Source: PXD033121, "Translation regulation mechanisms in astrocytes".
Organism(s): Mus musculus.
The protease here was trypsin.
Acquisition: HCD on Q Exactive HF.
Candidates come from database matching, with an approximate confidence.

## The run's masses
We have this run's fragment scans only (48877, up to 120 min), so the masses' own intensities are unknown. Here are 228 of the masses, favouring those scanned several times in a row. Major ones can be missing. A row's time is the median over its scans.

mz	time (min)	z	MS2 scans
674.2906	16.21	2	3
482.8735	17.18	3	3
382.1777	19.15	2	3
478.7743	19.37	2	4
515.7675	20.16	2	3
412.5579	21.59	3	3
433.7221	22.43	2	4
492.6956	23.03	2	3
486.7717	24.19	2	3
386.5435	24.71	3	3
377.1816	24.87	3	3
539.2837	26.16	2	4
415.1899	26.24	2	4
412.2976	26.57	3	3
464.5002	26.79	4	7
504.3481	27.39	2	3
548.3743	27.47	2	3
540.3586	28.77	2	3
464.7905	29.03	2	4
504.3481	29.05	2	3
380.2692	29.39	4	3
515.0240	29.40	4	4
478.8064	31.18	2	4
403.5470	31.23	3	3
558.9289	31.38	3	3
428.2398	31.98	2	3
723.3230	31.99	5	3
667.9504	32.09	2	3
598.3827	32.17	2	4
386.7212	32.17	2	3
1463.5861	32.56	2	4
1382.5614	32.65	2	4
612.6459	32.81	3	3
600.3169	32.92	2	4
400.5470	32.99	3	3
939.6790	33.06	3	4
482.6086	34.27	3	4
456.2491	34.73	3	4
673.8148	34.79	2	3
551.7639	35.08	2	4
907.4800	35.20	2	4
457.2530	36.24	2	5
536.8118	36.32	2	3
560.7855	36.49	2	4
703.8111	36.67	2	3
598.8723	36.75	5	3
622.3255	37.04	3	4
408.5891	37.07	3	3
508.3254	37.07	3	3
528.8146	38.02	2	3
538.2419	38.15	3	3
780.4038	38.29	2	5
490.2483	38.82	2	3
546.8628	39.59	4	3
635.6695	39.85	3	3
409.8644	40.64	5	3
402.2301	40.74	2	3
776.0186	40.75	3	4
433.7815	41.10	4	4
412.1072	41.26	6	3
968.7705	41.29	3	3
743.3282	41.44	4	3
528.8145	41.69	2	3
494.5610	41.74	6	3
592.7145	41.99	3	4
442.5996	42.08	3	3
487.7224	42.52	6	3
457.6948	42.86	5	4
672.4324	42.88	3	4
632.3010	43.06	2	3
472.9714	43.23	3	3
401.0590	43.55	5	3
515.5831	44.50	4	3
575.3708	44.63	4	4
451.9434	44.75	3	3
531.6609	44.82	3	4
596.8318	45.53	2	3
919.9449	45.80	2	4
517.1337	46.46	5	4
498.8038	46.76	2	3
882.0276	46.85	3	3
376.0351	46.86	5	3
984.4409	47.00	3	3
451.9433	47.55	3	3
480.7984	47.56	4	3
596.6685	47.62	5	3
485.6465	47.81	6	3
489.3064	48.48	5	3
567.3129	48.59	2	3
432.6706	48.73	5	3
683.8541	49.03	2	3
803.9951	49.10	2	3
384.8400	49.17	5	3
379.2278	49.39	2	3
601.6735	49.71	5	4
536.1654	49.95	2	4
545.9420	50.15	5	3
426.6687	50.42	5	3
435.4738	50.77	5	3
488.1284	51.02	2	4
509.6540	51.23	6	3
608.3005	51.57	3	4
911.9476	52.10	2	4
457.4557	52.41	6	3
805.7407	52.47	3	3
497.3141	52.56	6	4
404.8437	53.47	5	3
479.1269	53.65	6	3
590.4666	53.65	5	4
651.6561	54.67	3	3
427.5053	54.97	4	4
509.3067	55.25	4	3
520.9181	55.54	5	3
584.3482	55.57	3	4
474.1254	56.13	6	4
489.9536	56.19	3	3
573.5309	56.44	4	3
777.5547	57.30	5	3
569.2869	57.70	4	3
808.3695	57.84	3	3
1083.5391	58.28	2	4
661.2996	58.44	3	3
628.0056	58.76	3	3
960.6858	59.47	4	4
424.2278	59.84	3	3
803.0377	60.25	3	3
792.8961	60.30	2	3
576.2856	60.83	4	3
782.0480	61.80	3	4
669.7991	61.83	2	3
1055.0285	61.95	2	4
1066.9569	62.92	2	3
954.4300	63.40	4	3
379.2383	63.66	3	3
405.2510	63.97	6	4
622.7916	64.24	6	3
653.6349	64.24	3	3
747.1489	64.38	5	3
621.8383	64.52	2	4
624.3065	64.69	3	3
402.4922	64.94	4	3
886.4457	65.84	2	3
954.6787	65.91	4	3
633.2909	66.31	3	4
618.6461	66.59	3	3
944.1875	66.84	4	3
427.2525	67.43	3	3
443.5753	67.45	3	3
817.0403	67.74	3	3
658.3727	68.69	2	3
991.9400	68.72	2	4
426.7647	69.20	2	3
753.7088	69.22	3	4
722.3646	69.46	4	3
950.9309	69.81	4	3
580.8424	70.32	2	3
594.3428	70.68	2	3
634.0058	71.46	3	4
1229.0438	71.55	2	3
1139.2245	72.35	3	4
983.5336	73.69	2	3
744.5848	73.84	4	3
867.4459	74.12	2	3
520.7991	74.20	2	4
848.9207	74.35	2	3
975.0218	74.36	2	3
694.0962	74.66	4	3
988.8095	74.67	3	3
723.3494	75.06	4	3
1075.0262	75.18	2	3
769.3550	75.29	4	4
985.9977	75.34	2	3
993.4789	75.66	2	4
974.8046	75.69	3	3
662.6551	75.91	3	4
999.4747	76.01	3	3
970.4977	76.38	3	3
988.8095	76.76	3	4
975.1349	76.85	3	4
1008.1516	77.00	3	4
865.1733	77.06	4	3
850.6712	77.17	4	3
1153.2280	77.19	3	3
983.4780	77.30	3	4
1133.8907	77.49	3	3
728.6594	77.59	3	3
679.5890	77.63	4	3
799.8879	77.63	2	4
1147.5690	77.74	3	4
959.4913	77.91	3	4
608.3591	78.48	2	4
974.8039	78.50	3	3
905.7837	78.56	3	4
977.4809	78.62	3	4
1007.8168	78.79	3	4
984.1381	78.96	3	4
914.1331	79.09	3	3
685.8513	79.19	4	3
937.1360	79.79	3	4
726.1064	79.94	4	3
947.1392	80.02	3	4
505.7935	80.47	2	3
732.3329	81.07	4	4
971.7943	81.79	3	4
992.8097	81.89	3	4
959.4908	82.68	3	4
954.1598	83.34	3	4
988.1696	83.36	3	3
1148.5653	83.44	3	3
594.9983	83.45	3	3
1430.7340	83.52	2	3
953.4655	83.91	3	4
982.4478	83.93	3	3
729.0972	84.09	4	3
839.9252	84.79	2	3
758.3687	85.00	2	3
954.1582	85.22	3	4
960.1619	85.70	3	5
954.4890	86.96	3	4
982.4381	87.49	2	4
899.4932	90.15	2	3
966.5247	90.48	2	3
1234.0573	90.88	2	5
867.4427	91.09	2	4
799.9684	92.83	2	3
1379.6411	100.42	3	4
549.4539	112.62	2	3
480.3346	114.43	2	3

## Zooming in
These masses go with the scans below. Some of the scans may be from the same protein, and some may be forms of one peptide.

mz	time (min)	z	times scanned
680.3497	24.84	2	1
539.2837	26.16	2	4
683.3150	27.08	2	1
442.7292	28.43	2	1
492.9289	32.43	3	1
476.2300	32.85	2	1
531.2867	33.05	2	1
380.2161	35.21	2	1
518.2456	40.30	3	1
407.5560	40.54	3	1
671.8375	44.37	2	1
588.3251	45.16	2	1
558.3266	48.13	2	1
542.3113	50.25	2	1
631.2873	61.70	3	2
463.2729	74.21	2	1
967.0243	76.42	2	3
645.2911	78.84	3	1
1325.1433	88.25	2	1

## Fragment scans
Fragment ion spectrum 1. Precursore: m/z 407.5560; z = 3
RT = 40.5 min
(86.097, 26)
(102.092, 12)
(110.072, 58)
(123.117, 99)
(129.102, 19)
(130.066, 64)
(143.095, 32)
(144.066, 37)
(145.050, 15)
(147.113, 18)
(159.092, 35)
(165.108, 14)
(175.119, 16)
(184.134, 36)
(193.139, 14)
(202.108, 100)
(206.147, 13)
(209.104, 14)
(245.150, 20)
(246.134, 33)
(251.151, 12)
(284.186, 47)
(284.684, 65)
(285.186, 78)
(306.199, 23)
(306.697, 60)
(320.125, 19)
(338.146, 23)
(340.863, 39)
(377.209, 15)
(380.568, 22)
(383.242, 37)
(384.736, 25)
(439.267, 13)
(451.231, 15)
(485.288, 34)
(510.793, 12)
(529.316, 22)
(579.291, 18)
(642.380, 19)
What each peak is: 175.12 = y1 | 451.23 = y3 | 86.10 = Imm-L/I
Putative peptide: ELSLVEVEFR
Confidence: 0.45
Not ruled out: none found
From: Short transient receptor potential channel 1 (Trpc1, Q61056), if the peptide is right

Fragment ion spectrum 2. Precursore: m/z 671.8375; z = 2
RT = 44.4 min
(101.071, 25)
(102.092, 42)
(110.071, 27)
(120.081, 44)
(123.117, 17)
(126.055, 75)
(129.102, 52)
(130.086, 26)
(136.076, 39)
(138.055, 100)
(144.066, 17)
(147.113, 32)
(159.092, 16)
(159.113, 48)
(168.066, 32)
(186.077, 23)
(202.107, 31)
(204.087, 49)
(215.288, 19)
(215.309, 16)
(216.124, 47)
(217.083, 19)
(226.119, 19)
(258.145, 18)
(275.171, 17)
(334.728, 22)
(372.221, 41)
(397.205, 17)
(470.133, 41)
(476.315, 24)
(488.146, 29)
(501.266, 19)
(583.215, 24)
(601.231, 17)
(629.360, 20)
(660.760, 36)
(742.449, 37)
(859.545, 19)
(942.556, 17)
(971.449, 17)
What each peak is: 147.11 = y1 | 275.17 = y2 | 372.22 = y3 | 501.27 = y4 | 629.36 = y5 | 742.45 = y6 | 942.56 = y8 | 488.15 = b4 | 601.23 = b5 | 971.45 = b8 | 129.10 = y1-18 | 130.09 = y1-17 | 258.15 = y2-17 | 470.13 = b4-18 | 583.22 = b5-18 | 101.07 = Imm-Q
Putative peptide: C(+39.99)EQSLLKEPQK
Confidence: 0.70
Not ruled out: none found
From: Neurochondrin (Ncdn, Q9Z0E0), if the peptide is right

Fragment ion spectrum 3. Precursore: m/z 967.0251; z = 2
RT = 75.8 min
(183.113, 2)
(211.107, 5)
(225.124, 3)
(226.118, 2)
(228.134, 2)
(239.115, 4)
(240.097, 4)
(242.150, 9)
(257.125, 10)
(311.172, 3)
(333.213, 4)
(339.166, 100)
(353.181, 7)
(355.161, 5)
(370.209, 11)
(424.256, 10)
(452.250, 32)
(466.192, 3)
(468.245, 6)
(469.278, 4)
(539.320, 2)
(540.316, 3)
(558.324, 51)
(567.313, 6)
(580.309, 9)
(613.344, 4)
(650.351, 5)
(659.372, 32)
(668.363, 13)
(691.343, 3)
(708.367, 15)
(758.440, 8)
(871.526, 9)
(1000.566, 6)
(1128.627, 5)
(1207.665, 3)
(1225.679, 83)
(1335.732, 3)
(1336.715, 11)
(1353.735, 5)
What each peak is: nothing assigned
Putative peptide: no confident match

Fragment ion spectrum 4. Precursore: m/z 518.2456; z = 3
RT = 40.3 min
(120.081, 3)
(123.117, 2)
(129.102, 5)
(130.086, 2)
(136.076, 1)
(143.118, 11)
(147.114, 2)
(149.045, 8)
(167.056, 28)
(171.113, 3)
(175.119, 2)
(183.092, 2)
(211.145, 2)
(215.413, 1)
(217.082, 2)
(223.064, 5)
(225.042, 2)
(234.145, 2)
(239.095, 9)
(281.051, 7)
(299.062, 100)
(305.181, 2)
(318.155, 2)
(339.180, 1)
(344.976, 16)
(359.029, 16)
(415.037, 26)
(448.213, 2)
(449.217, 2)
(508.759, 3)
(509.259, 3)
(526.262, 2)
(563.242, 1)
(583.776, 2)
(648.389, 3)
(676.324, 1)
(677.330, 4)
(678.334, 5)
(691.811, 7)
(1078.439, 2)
What each peak is: 147.11 = y1 | 234.15 = y2 | 305.18 = y3 | 526.26 = y9(2+) | 583.78 = y10(2+) | 691.81 = y12(2+) | 171.11 = b2 | 129.10 = y1-18 | 130.09 = y1-17 | 143.12 = a2 | 120.08 = Imm-F
Putative peptide: GLSEDFQRAEDASK
Confidence: 0.90
Not ruled out: none found
From: Neurochondrin (Ncdn, Q9Z0E0)

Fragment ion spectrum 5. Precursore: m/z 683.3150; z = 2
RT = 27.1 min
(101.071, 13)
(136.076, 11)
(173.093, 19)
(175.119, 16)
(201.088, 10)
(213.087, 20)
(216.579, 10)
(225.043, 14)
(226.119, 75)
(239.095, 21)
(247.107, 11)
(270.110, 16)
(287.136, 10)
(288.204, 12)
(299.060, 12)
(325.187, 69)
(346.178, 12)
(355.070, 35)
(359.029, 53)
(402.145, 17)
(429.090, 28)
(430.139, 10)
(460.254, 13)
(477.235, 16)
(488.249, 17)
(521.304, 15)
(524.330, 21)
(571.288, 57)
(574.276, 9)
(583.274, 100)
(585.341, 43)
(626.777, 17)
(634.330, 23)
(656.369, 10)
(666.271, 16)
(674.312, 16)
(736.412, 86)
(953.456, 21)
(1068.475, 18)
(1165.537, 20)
What each peak is: 175.12 = y1 | 288.20 = y2 | 524.33 = y4 | 736.41 = y6 | 953.46 = y8 | 477.24 = y8(2+) | 1068.48 = y9 | 1165.54 = y10 | 583.27 = y10(2+) | 201.09 = b2 | 574.28 = y10-18(2+) | 173.09 = a2 | 674.31 = prec-18(2+) | 270.11 = int(PDG) | 430.14 = int(PDGC(+57.02))
Putative peptide: EAPDGC(+57.02)PDHVLR
Confidence: 0.99
Not ruled out: none found
From: Neurochondrin (Ncdn, Q9Z0E0)

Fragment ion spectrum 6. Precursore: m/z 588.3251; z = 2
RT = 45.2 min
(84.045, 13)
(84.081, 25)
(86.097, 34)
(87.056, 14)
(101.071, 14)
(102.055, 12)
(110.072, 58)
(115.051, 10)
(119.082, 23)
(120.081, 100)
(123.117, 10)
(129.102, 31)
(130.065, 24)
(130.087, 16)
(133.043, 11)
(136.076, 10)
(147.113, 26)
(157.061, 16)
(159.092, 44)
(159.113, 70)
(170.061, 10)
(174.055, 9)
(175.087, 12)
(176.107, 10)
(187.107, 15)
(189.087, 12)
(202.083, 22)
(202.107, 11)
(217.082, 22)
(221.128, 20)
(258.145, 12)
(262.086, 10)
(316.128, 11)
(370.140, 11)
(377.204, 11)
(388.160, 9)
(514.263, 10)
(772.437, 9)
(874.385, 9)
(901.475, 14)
What each peak is: nothing assigned
Putative peptide: unidentified

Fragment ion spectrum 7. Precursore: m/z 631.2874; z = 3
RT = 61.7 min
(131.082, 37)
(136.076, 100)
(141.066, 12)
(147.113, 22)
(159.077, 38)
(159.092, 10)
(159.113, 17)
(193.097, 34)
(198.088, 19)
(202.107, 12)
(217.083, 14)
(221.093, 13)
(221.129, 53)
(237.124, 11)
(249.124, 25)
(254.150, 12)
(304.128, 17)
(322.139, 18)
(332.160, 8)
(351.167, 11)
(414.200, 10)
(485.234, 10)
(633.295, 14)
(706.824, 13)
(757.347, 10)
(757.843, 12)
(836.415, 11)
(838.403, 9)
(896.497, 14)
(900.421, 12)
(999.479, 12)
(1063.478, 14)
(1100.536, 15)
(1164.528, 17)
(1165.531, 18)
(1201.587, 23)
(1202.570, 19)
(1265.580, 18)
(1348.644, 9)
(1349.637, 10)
What each peak is: 147.11 = y1 | 1164.53 = y8 | 1265.58 = y9 | 633.30 = y9(2+) | 706.82 = y10(2+) | 757.35 = y11(2+) | 159.08 = b2 | 141.07 = b2-18 | 198.09 = b3-18 | 131.08 = a2 | 193.10 = int(GY-28) | 217.08 = int(TD) | 221.09 = int(GY) | 221.13 = int(TF-28) | 249.12 = int(TF) | 304.13 = int(GYT-18) | 322.14 = int(GYT) | 136.08 = Imm-Y | 159.09 = Imm-W | 757.84 = y11(2+) 13C | 1165.53 = y8 13C
Putative peptide: ASGYTFTDYWMHWVK
Confidence: 0.90
Not ruled out: none found
From: Anti-CD30 moab Ki-4 scFv (A2IXM7)

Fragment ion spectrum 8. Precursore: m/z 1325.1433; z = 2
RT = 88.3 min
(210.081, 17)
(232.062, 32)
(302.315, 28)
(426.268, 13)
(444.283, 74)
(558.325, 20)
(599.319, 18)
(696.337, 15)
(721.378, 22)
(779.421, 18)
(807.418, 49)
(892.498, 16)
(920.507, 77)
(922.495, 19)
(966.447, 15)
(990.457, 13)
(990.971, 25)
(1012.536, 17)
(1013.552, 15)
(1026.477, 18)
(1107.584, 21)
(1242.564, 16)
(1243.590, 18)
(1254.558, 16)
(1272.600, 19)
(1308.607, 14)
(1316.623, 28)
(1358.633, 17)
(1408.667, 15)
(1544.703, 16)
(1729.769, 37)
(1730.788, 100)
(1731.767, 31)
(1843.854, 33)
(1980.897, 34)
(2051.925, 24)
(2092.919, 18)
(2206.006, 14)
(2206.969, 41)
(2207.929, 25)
What each peak is: 444.28 = y4 | 558.33 = y5 | 721.38 = y6 | 1012.54 = y8 | 1729.77 = y13 | 990.46 = y15(2+) | 599.32 = b5 | 807.42 = b7 | 920.51 = b8 | 2206.01 = b17 | 426.27 = y4-18 | 1243.59 = b20-17(2+) | 779.42 = a7 | 892.50 = a8 | 1316.62 = prec-17(2+)
Putative peptide: GLEWLAHIWWDDDKYYNP(+15.99)ALK
Confidence: 0.25
Not ruled out: none found
From: Immunoglobulin heavy variable 8-8 (Ighv8-8, A0A0A6YXQ0), if the peptide is right

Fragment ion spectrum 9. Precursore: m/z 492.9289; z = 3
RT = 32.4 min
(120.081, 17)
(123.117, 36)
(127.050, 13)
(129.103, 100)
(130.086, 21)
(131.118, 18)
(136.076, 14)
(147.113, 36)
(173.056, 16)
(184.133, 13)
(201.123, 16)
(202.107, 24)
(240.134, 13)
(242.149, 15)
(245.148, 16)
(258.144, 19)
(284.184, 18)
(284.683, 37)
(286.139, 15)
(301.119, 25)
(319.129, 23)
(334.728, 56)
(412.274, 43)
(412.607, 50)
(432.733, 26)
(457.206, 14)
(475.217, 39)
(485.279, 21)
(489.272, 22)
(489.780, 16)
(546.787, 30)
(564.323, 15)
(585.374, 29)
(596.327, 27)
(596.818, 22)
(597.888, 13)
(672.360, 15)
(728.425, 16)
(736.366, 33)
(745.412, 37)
What each peak is: 147.11 = y1 | 736.37 = y7 | 432.73 = y8(2+) | 489.27 = y9(2+) | 546.79 = y10(2+) | 596.33 = y11(2+) | 173.06 = b2 | 286.14 = b3 | 129.10 = y1-18 | 130.09 = y1-17 | 564.32 = y11-64(2+) | 258.14 = a3
Putative peptide: GDIVDIKGM(+15.99)GTVQK
Confidence: 0.99
Not ruled out: none found
From: Large ribosomal subunit protein eL21 (Rpl21, O09167)

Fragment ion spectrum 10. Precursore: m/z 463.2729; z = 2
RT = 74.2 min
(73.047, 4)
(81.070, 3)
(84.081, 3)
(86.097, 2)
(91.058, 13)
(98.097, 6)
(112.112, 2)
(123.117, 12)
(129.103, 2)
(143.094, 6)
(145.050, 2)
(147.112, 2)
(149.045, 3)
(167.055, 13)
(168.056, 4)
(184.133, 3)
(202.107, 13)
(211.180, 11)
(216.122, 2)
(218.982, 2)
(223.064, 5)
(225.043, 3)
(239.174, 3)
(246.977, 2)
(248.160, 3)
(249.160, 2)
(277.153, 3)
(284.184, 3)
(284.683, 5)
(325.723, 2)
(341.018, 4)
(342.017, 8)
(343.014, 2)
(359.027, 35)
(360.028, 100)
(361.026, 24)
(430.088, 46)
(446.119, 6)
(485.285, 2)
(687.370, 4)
What each peak is: 147.11 = y1 | 248.16 = y2 | 687.37 = y5 | 239.17 = b2 | 129.10 = y1-18 | 112.11 = a1 | 211.18 = a2 | 84.08 = Imm-K-17 | 86.10 = Imm-L/I
Putative peptide: (+26.02)-IVYLYTK
Confidence: 0.30
Not ruled out: none found
From: Large ribosomal subunit protein eL34 (Rpl34, Q9D1R9), if the peptide is right

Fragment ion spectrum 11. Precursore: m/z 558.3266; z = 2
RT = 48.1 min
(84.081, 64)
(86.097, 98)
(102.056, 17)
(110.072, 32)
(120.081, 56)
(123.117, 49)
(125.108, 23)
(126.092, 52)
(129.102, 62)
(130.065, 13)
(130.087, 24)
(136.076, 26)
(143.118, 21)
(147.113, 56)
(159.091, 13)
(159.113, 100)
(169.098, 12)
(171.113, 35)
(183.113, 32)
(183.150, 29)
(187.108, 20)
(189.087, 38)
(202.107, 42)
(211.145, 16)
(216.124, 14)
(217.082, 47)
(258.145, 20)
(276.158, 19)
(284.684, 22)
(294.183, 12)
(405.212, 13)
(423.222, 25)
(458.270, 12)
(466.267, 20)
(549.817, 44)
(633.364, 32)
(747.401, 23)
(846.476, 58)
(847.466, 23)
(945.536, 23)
What each peak is: 147.11 = y1 | 276.16 = y2 | 423.22 = y3 | 633.36 = y5 | 747.40 = y6 | 846.48 = y7 | 945.54 = y8 | 171.11 = b1 | 129.10 = y1-18 | 130.09 = y1-17 | 258.15 = y2-18 | 405.21 = y3-18 | 466.27 = b4-17 | 143.12 = a1 | 549.82 = prec-17(2+) | 183.15 = int(PL-28) | 211.15 = int(PL) | 84.08 = Imm-K-17 | 86.10 = Imm-L/I | 102.06 = Imm-E | 120.08 = Imm-F
Putative peptide: (+42.01)-KVVNPLFEK
Confidence: 0.85
Not ruled out: none found
From: Large ribosomal subunit protein eL8 (Rpl7a, P12970)

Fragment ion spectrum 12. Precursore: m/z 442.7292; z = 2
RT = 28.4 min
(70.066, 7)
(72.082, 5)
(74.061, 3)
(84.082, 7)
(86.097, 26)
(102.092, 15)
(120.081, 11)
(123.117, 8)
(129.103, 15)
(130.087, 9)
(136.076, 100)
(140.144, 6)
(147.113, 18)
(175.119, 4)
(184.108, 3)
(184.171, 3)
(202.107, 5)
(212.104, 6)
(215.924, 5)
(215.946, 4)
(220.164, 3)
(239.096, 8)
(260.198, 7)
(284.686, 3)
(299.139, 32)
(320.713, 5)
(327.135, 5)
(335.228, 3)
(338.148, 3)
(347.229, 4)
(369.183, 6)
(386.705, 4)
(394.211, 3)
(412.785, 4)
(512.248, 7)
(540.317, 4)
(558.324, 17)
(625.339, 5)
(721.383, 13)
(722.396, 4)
What each peak is: 147.11 = y1 | 260.20 = y2 | 347.23 = y3 | 558.32 = y5 | 721.38 = y6 | 327.14 = b2 | 129.10 = y1-18 | 130.09 = y1-17 | 540.32 = y5-18 | 299.14 = a2 | 184.11 = int(NP-28) | 212.10 = int(NP) | 70.07 = Imm-P | 84.08 = Imm-K-17 | 86.10 = Imm-L/I | 136.08 = Imm-Y
Putative peptide: YYNPSLK
Confidence: 0.95
Not ruled out: none found
From: Immunoglobulin heavy variable V8-5 (Ighv8-5, A0A0A6YY60)

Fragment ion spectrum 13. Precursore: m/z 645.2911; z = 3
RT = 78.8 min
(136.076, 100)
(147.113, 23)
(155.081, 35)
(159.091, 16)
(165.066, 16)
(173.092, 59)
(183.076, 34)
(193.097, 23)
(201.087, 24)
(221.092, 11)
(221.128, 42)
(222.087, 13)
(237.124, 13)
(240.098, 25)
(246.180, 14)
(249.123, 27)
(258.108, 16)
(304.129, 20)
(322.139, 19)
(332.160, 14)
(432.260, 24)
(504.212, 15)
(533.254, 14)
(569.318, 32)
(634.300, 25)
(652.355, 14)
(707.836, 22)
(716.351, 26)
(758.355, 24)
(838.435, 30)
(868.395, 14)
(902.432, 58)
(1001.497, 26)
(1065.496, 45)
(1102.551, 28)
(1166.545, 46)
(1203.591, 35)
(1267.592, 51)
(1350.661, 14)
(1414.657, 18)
What each peak is: 147.11 = y1 | 246.18 = y2 | 432.26 = y3 | 569.32 = y4 | 716.35 = y5 | 902.43 = y6 | 1065.50 = y7 | 533.25 = y7(2+) | 652.36 = y5-64 | 838.44 = y6-64 | 1001.50 = y7-64 | 304.13 = int(GYT-18) | 322.14 = int(GYT) | 136.08 = Imm-Y | 159.09 = Imm-W
Putative peptide: (+26.02)-ASGYTFTDYWM(+15.99)HWVK
Confidence: 0.80
Not ruled out: none found
From: Anti-CD30 moab Ki-4 scFv (A2IXM7), if the peptide is right

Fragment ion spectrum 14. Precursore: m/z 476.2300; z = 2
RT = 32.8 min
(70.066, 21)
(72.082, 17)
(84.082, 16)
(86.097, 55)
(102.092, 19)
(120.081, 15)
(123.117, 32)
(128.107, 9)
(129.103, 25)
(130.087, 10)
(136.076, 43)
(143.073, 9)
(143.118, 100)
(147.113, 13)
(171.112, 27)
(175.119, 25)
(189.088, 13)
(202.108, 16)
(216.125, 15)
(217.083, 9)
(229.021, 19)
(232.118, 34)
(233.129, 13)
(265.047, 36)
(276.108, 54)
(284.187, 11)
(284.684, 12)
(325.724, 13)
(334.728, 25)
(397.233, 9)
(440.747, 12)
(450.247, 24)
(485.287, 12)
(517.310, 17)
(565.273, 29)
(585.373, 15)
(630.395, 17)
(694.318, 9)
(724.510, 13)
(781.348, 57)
What each peak is: 175.12 = y1 | 450.25 = y3 | 565.27 = y4 | 694.32 = y5 | 781.35 = y6 | 171.11 = b2 | 143.12 = a2 | 86.10 = Imm-L/I | 120.08 = Imm-F
Putative peptide: GLSEDFQR
Confidence: 0.99
Not ruled out: none found
From: Neurochondrin (Ncdn, Q9Z0E0)

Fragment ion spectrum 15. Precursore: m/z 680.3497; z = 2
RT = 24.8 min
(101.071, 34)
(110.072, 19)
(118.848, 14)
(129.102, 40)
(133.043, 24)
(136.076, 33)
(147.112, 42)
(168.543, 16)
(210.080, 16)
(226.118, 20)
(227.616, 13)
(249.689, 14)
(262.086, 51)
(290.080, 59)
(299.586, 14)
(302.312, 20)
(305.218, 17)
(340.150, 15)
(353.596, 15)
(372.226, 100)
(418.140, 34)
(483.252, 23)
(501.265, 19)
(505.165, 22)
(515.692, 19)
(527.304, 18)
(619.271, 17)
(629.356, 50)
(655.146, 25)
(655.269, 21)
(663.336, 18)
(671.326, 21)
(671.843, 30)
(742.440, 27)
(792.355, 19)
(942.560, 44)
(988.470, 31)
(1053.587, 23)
What each peak is: 147.11 = y1 | 372.23 = y3 | 501.27 = y4 | 629.36 = y5 | 742.44 = y6 | 942.56 = y8 | 290.08 = b2 | 418.14 = b3 | 505.17 = b4 | 988.47 = b8 | 129.10 = y1-18 | 483.25 = y4-18 | 1053.59 = y9-17 | 527.30 = y9-17(2+) | 133.04 = a1 | 262.09 = a2 | 671.84 = prec-17(2+) | 226.12 = int(PQ) | 101.07 = Imm-Q
Putative peptide: C(+57.02)EQSLLKEPQK
Confidence: 0.99
Not ruled out: none found
From: Neurochondrin (Ncdn, Q9Z0E0)

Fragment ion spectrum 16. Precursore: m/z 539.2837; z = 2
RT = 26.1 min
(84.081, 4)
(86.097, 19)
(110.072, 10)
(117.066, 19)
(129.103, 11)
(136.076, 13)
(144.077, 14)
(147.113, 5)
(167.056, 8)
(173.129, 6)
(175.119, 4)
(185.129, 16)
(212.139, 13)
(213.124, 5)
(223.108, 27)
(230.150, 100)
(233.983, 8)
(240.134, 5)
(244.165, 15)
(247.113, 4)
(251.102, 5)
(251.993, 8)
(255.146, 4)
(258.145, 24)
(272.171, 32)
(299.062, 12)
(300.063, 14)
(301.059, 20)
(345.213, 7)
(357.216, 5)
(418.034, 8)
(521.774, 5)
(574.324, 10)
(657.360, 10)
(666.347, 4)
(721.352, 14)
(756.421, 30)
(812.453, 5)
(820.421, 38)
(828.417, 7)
What each peak is: 147.11 = y1 | 244.17 = y2 | 345.21 = y3 | 574.32 = y5 | 721.35 = y6 | 820.42 = y7 | 258.15 = b3 | 357.22 = b4 | 129.10 = y1-18 | 657.36 = y6-64 | 756.42 = y7-64 | 240.13 = b3-18 | 117.07 = a2 | 230.15 = a3 | 247.11 = int(VM(+15.99)) | 84.08 = Imm-K-17 | 86.10 = Imm-L/I
Putative peptide: GSIVM(+15.99)TQTPK
Confidence: 0.99
Not ruled out: none found
From: MAb 6H10 light chain (LC, A0A0U5BC76)

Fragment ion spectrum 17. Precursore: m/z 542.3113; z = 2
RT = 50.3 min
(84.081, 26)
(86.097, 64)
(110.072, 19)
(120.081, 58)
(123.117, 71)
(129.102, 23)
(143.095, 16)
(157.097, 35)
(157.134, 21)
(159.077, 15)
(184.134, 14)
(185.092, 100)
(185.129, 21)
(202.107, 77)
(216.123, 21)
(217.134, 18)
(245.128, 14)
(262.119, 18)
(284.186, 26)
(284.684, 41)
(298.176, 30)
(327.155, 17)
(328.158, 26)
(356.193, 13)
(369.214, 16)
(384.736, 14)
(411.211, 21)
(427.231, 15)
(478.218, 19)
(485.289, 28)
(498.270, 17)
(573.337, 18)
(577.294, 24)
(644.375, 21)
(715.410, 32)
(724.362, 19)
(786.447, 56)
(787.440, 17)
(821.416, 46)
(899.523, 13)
What each peak is: 573.34 = y7 | 644.38 = y8 | 715.41 = y9 | 786.45 = y10 | 899.52 = y11 | 185.09 = b2 | 298.18 = b3 | 369.21 = b4 | 129.10 = y1-18 | 157.10 = a2 | 84.08 = Imm-K-17 | 86.10 = Imm-L/I
Putative peptide: (+42.01)-AAIAAAAAAAAAK
Confidence: 0.30
Not ruled out: none found
From: Large ribosomal subunit protein eL14 (Rpl14, Q9CR57), if the peptide is right

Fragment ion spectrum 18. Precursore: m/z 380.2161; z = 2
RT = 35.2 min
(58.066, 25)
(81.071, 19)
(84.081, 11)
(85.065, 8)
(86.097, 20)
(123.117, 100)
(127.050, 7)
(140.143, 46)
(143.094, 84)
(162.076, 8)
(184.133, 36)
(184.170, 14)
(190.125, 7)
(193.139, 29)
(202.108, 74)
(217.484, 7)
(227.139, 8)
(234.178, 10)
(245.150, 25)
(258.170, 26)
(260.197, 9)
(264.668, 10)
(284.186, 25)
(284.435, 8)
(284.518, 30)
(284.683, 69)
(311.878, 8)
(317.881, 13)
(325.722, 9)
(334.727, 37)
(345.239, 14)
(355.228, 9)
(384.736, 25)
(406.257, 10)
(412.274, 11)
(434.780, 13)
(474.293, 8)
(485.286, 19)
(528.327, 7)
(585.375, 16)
What each peak is: 260.20 = y2 | 474.29 = y4 | 84.08 = Imm-K-17 | 86.10 = Imm-L/I
Putative peptide: GDIVDIK
Confidence: 0.85
Not ruled out: none found
From: Large ribosomal subunit protein eL21 (Rpl21, O09167)

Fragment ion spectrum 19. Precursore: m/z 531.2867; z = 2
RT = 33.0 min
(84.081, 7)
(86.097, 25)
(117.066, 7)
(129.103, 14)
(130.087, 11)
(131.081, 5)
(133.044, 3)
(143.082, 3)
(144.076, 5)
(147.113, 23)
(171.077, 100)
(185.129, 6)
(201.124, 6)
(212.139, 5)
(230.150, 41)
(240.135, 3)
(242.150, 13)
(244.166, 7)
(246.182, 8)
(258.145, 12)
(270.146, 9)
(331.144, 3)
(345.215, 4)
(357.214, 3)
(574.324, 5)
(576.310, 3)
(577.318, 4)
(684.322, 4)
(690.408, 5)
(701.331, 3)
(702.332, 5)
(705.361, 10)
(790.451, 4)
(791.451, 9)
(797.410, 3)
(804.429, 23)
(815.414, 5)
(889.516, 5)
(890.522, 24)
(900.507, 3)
Against scan 16, the neutral mass is about 15.99 Da lighter. Recurring here: that scan's b3, b4, y1, y2, y3 and y5. Moved by the same mass: that scan's y6 to 705.36, y7 to 804.43.
What each peak is: 147.11 = y1 | 244.17 = y2 | 345.22 = y3 | 574.32 = y5 | 705.36 = y6 | 804.43 = y7 | 258.15 = b3 | 357.21 = b4 | 129.10 = y1-18 | 130.09 = y1-17 | 240.14 = b3-18 | 117.07 = a2 | 230.15 = a3 | 84.08 = Imm-K-17 | 86.10 = Imm-L/I
Putative peptide: GSIVMTQTPK
Confidence: 0.99
Not ruled out: none found
From: MAb 6H10 light chain (LC, A0A0U5BC76)

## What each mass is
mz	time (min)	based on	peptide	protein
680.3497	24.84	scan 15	C(+57.02)EQSLLKEPQK	Ncdn
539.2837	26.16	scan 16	GSIVM(+15.99)TQTPK	MAb 6H10 light chain (A0A0U5BC76)
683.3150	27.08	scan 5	EAPDGC(+57.02)PDHVLR	Ncdn
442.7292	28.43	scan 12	YYNPSLK	Ighv8-5
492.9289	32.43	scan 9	GDIVDIKGM(+15.99)GTVQK	Rpl21
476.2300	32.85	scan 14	GLSEDFQR	Ncdn
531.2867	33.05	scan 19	GSIVMTQTPK	MAb 6H10 light chain (A0A0U5BC76)
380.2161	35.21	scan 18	GDIVDIK	Rpl21
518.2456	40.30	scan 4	GLSEDFQRAEDASK	Ncdn
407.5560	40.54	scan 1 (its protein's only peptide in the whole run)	ELSLVEVEFR (only a guess)	Trpc1, if the peptide is right (rests on one peptide)
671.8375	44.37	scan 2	C(+39.99)EQSLLKEPQK (uncertain)	Ncdn, if the peptide is right
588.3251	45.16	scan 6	unlabelled	-
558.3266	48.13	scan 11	(+42.01)-KVVNPLFEK	Rpl7a
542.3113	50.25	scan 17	(+42.01)-AAIAAAAAAAAAK (only a guess)	Rpl14, if the peptide is right
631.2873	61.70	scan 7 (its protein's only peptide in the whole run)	ASGYTFTDYWMHWVK	Anti-CD30 moab Ki-4 scFv (A2IXM7) (rests on one peptide)
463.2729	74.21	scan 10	(+26.02)-IVYLYTK (only a guess)	Rpl34, if the peptide is right
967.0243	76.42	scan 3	unlabelled	-
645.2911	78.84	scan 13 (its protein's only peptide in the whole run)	(+26.02)-ASGYTFTDYWM(+15.99)HWVK (uncertain)	Anti-CD30 moab Ki-4 scFv (A2IXM7), if the peptide is right (rests on one peptide)
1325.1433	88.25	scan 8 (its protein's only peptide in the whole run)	GLEWLAHIWWDDDKYYNP(+15.99)ALK (only a guess)	Ighv8-8, if the peptide is right (rests on one peptide)

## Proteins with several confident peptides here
- Scans 4, 5, 14 and 15: 4 peptides of Neurochondrin (Ncdn, Q9Z0E0). These scans cover residues 93-104, 224-237 and 351-361 of its 729 residues. Scan 2 may belong here too.
- Scans 9 and 18: 2 peptides of Large ribosomal subunit protein eL21 (Rpl21, O09167). These scans cover residues 37-50 of its 160 residues.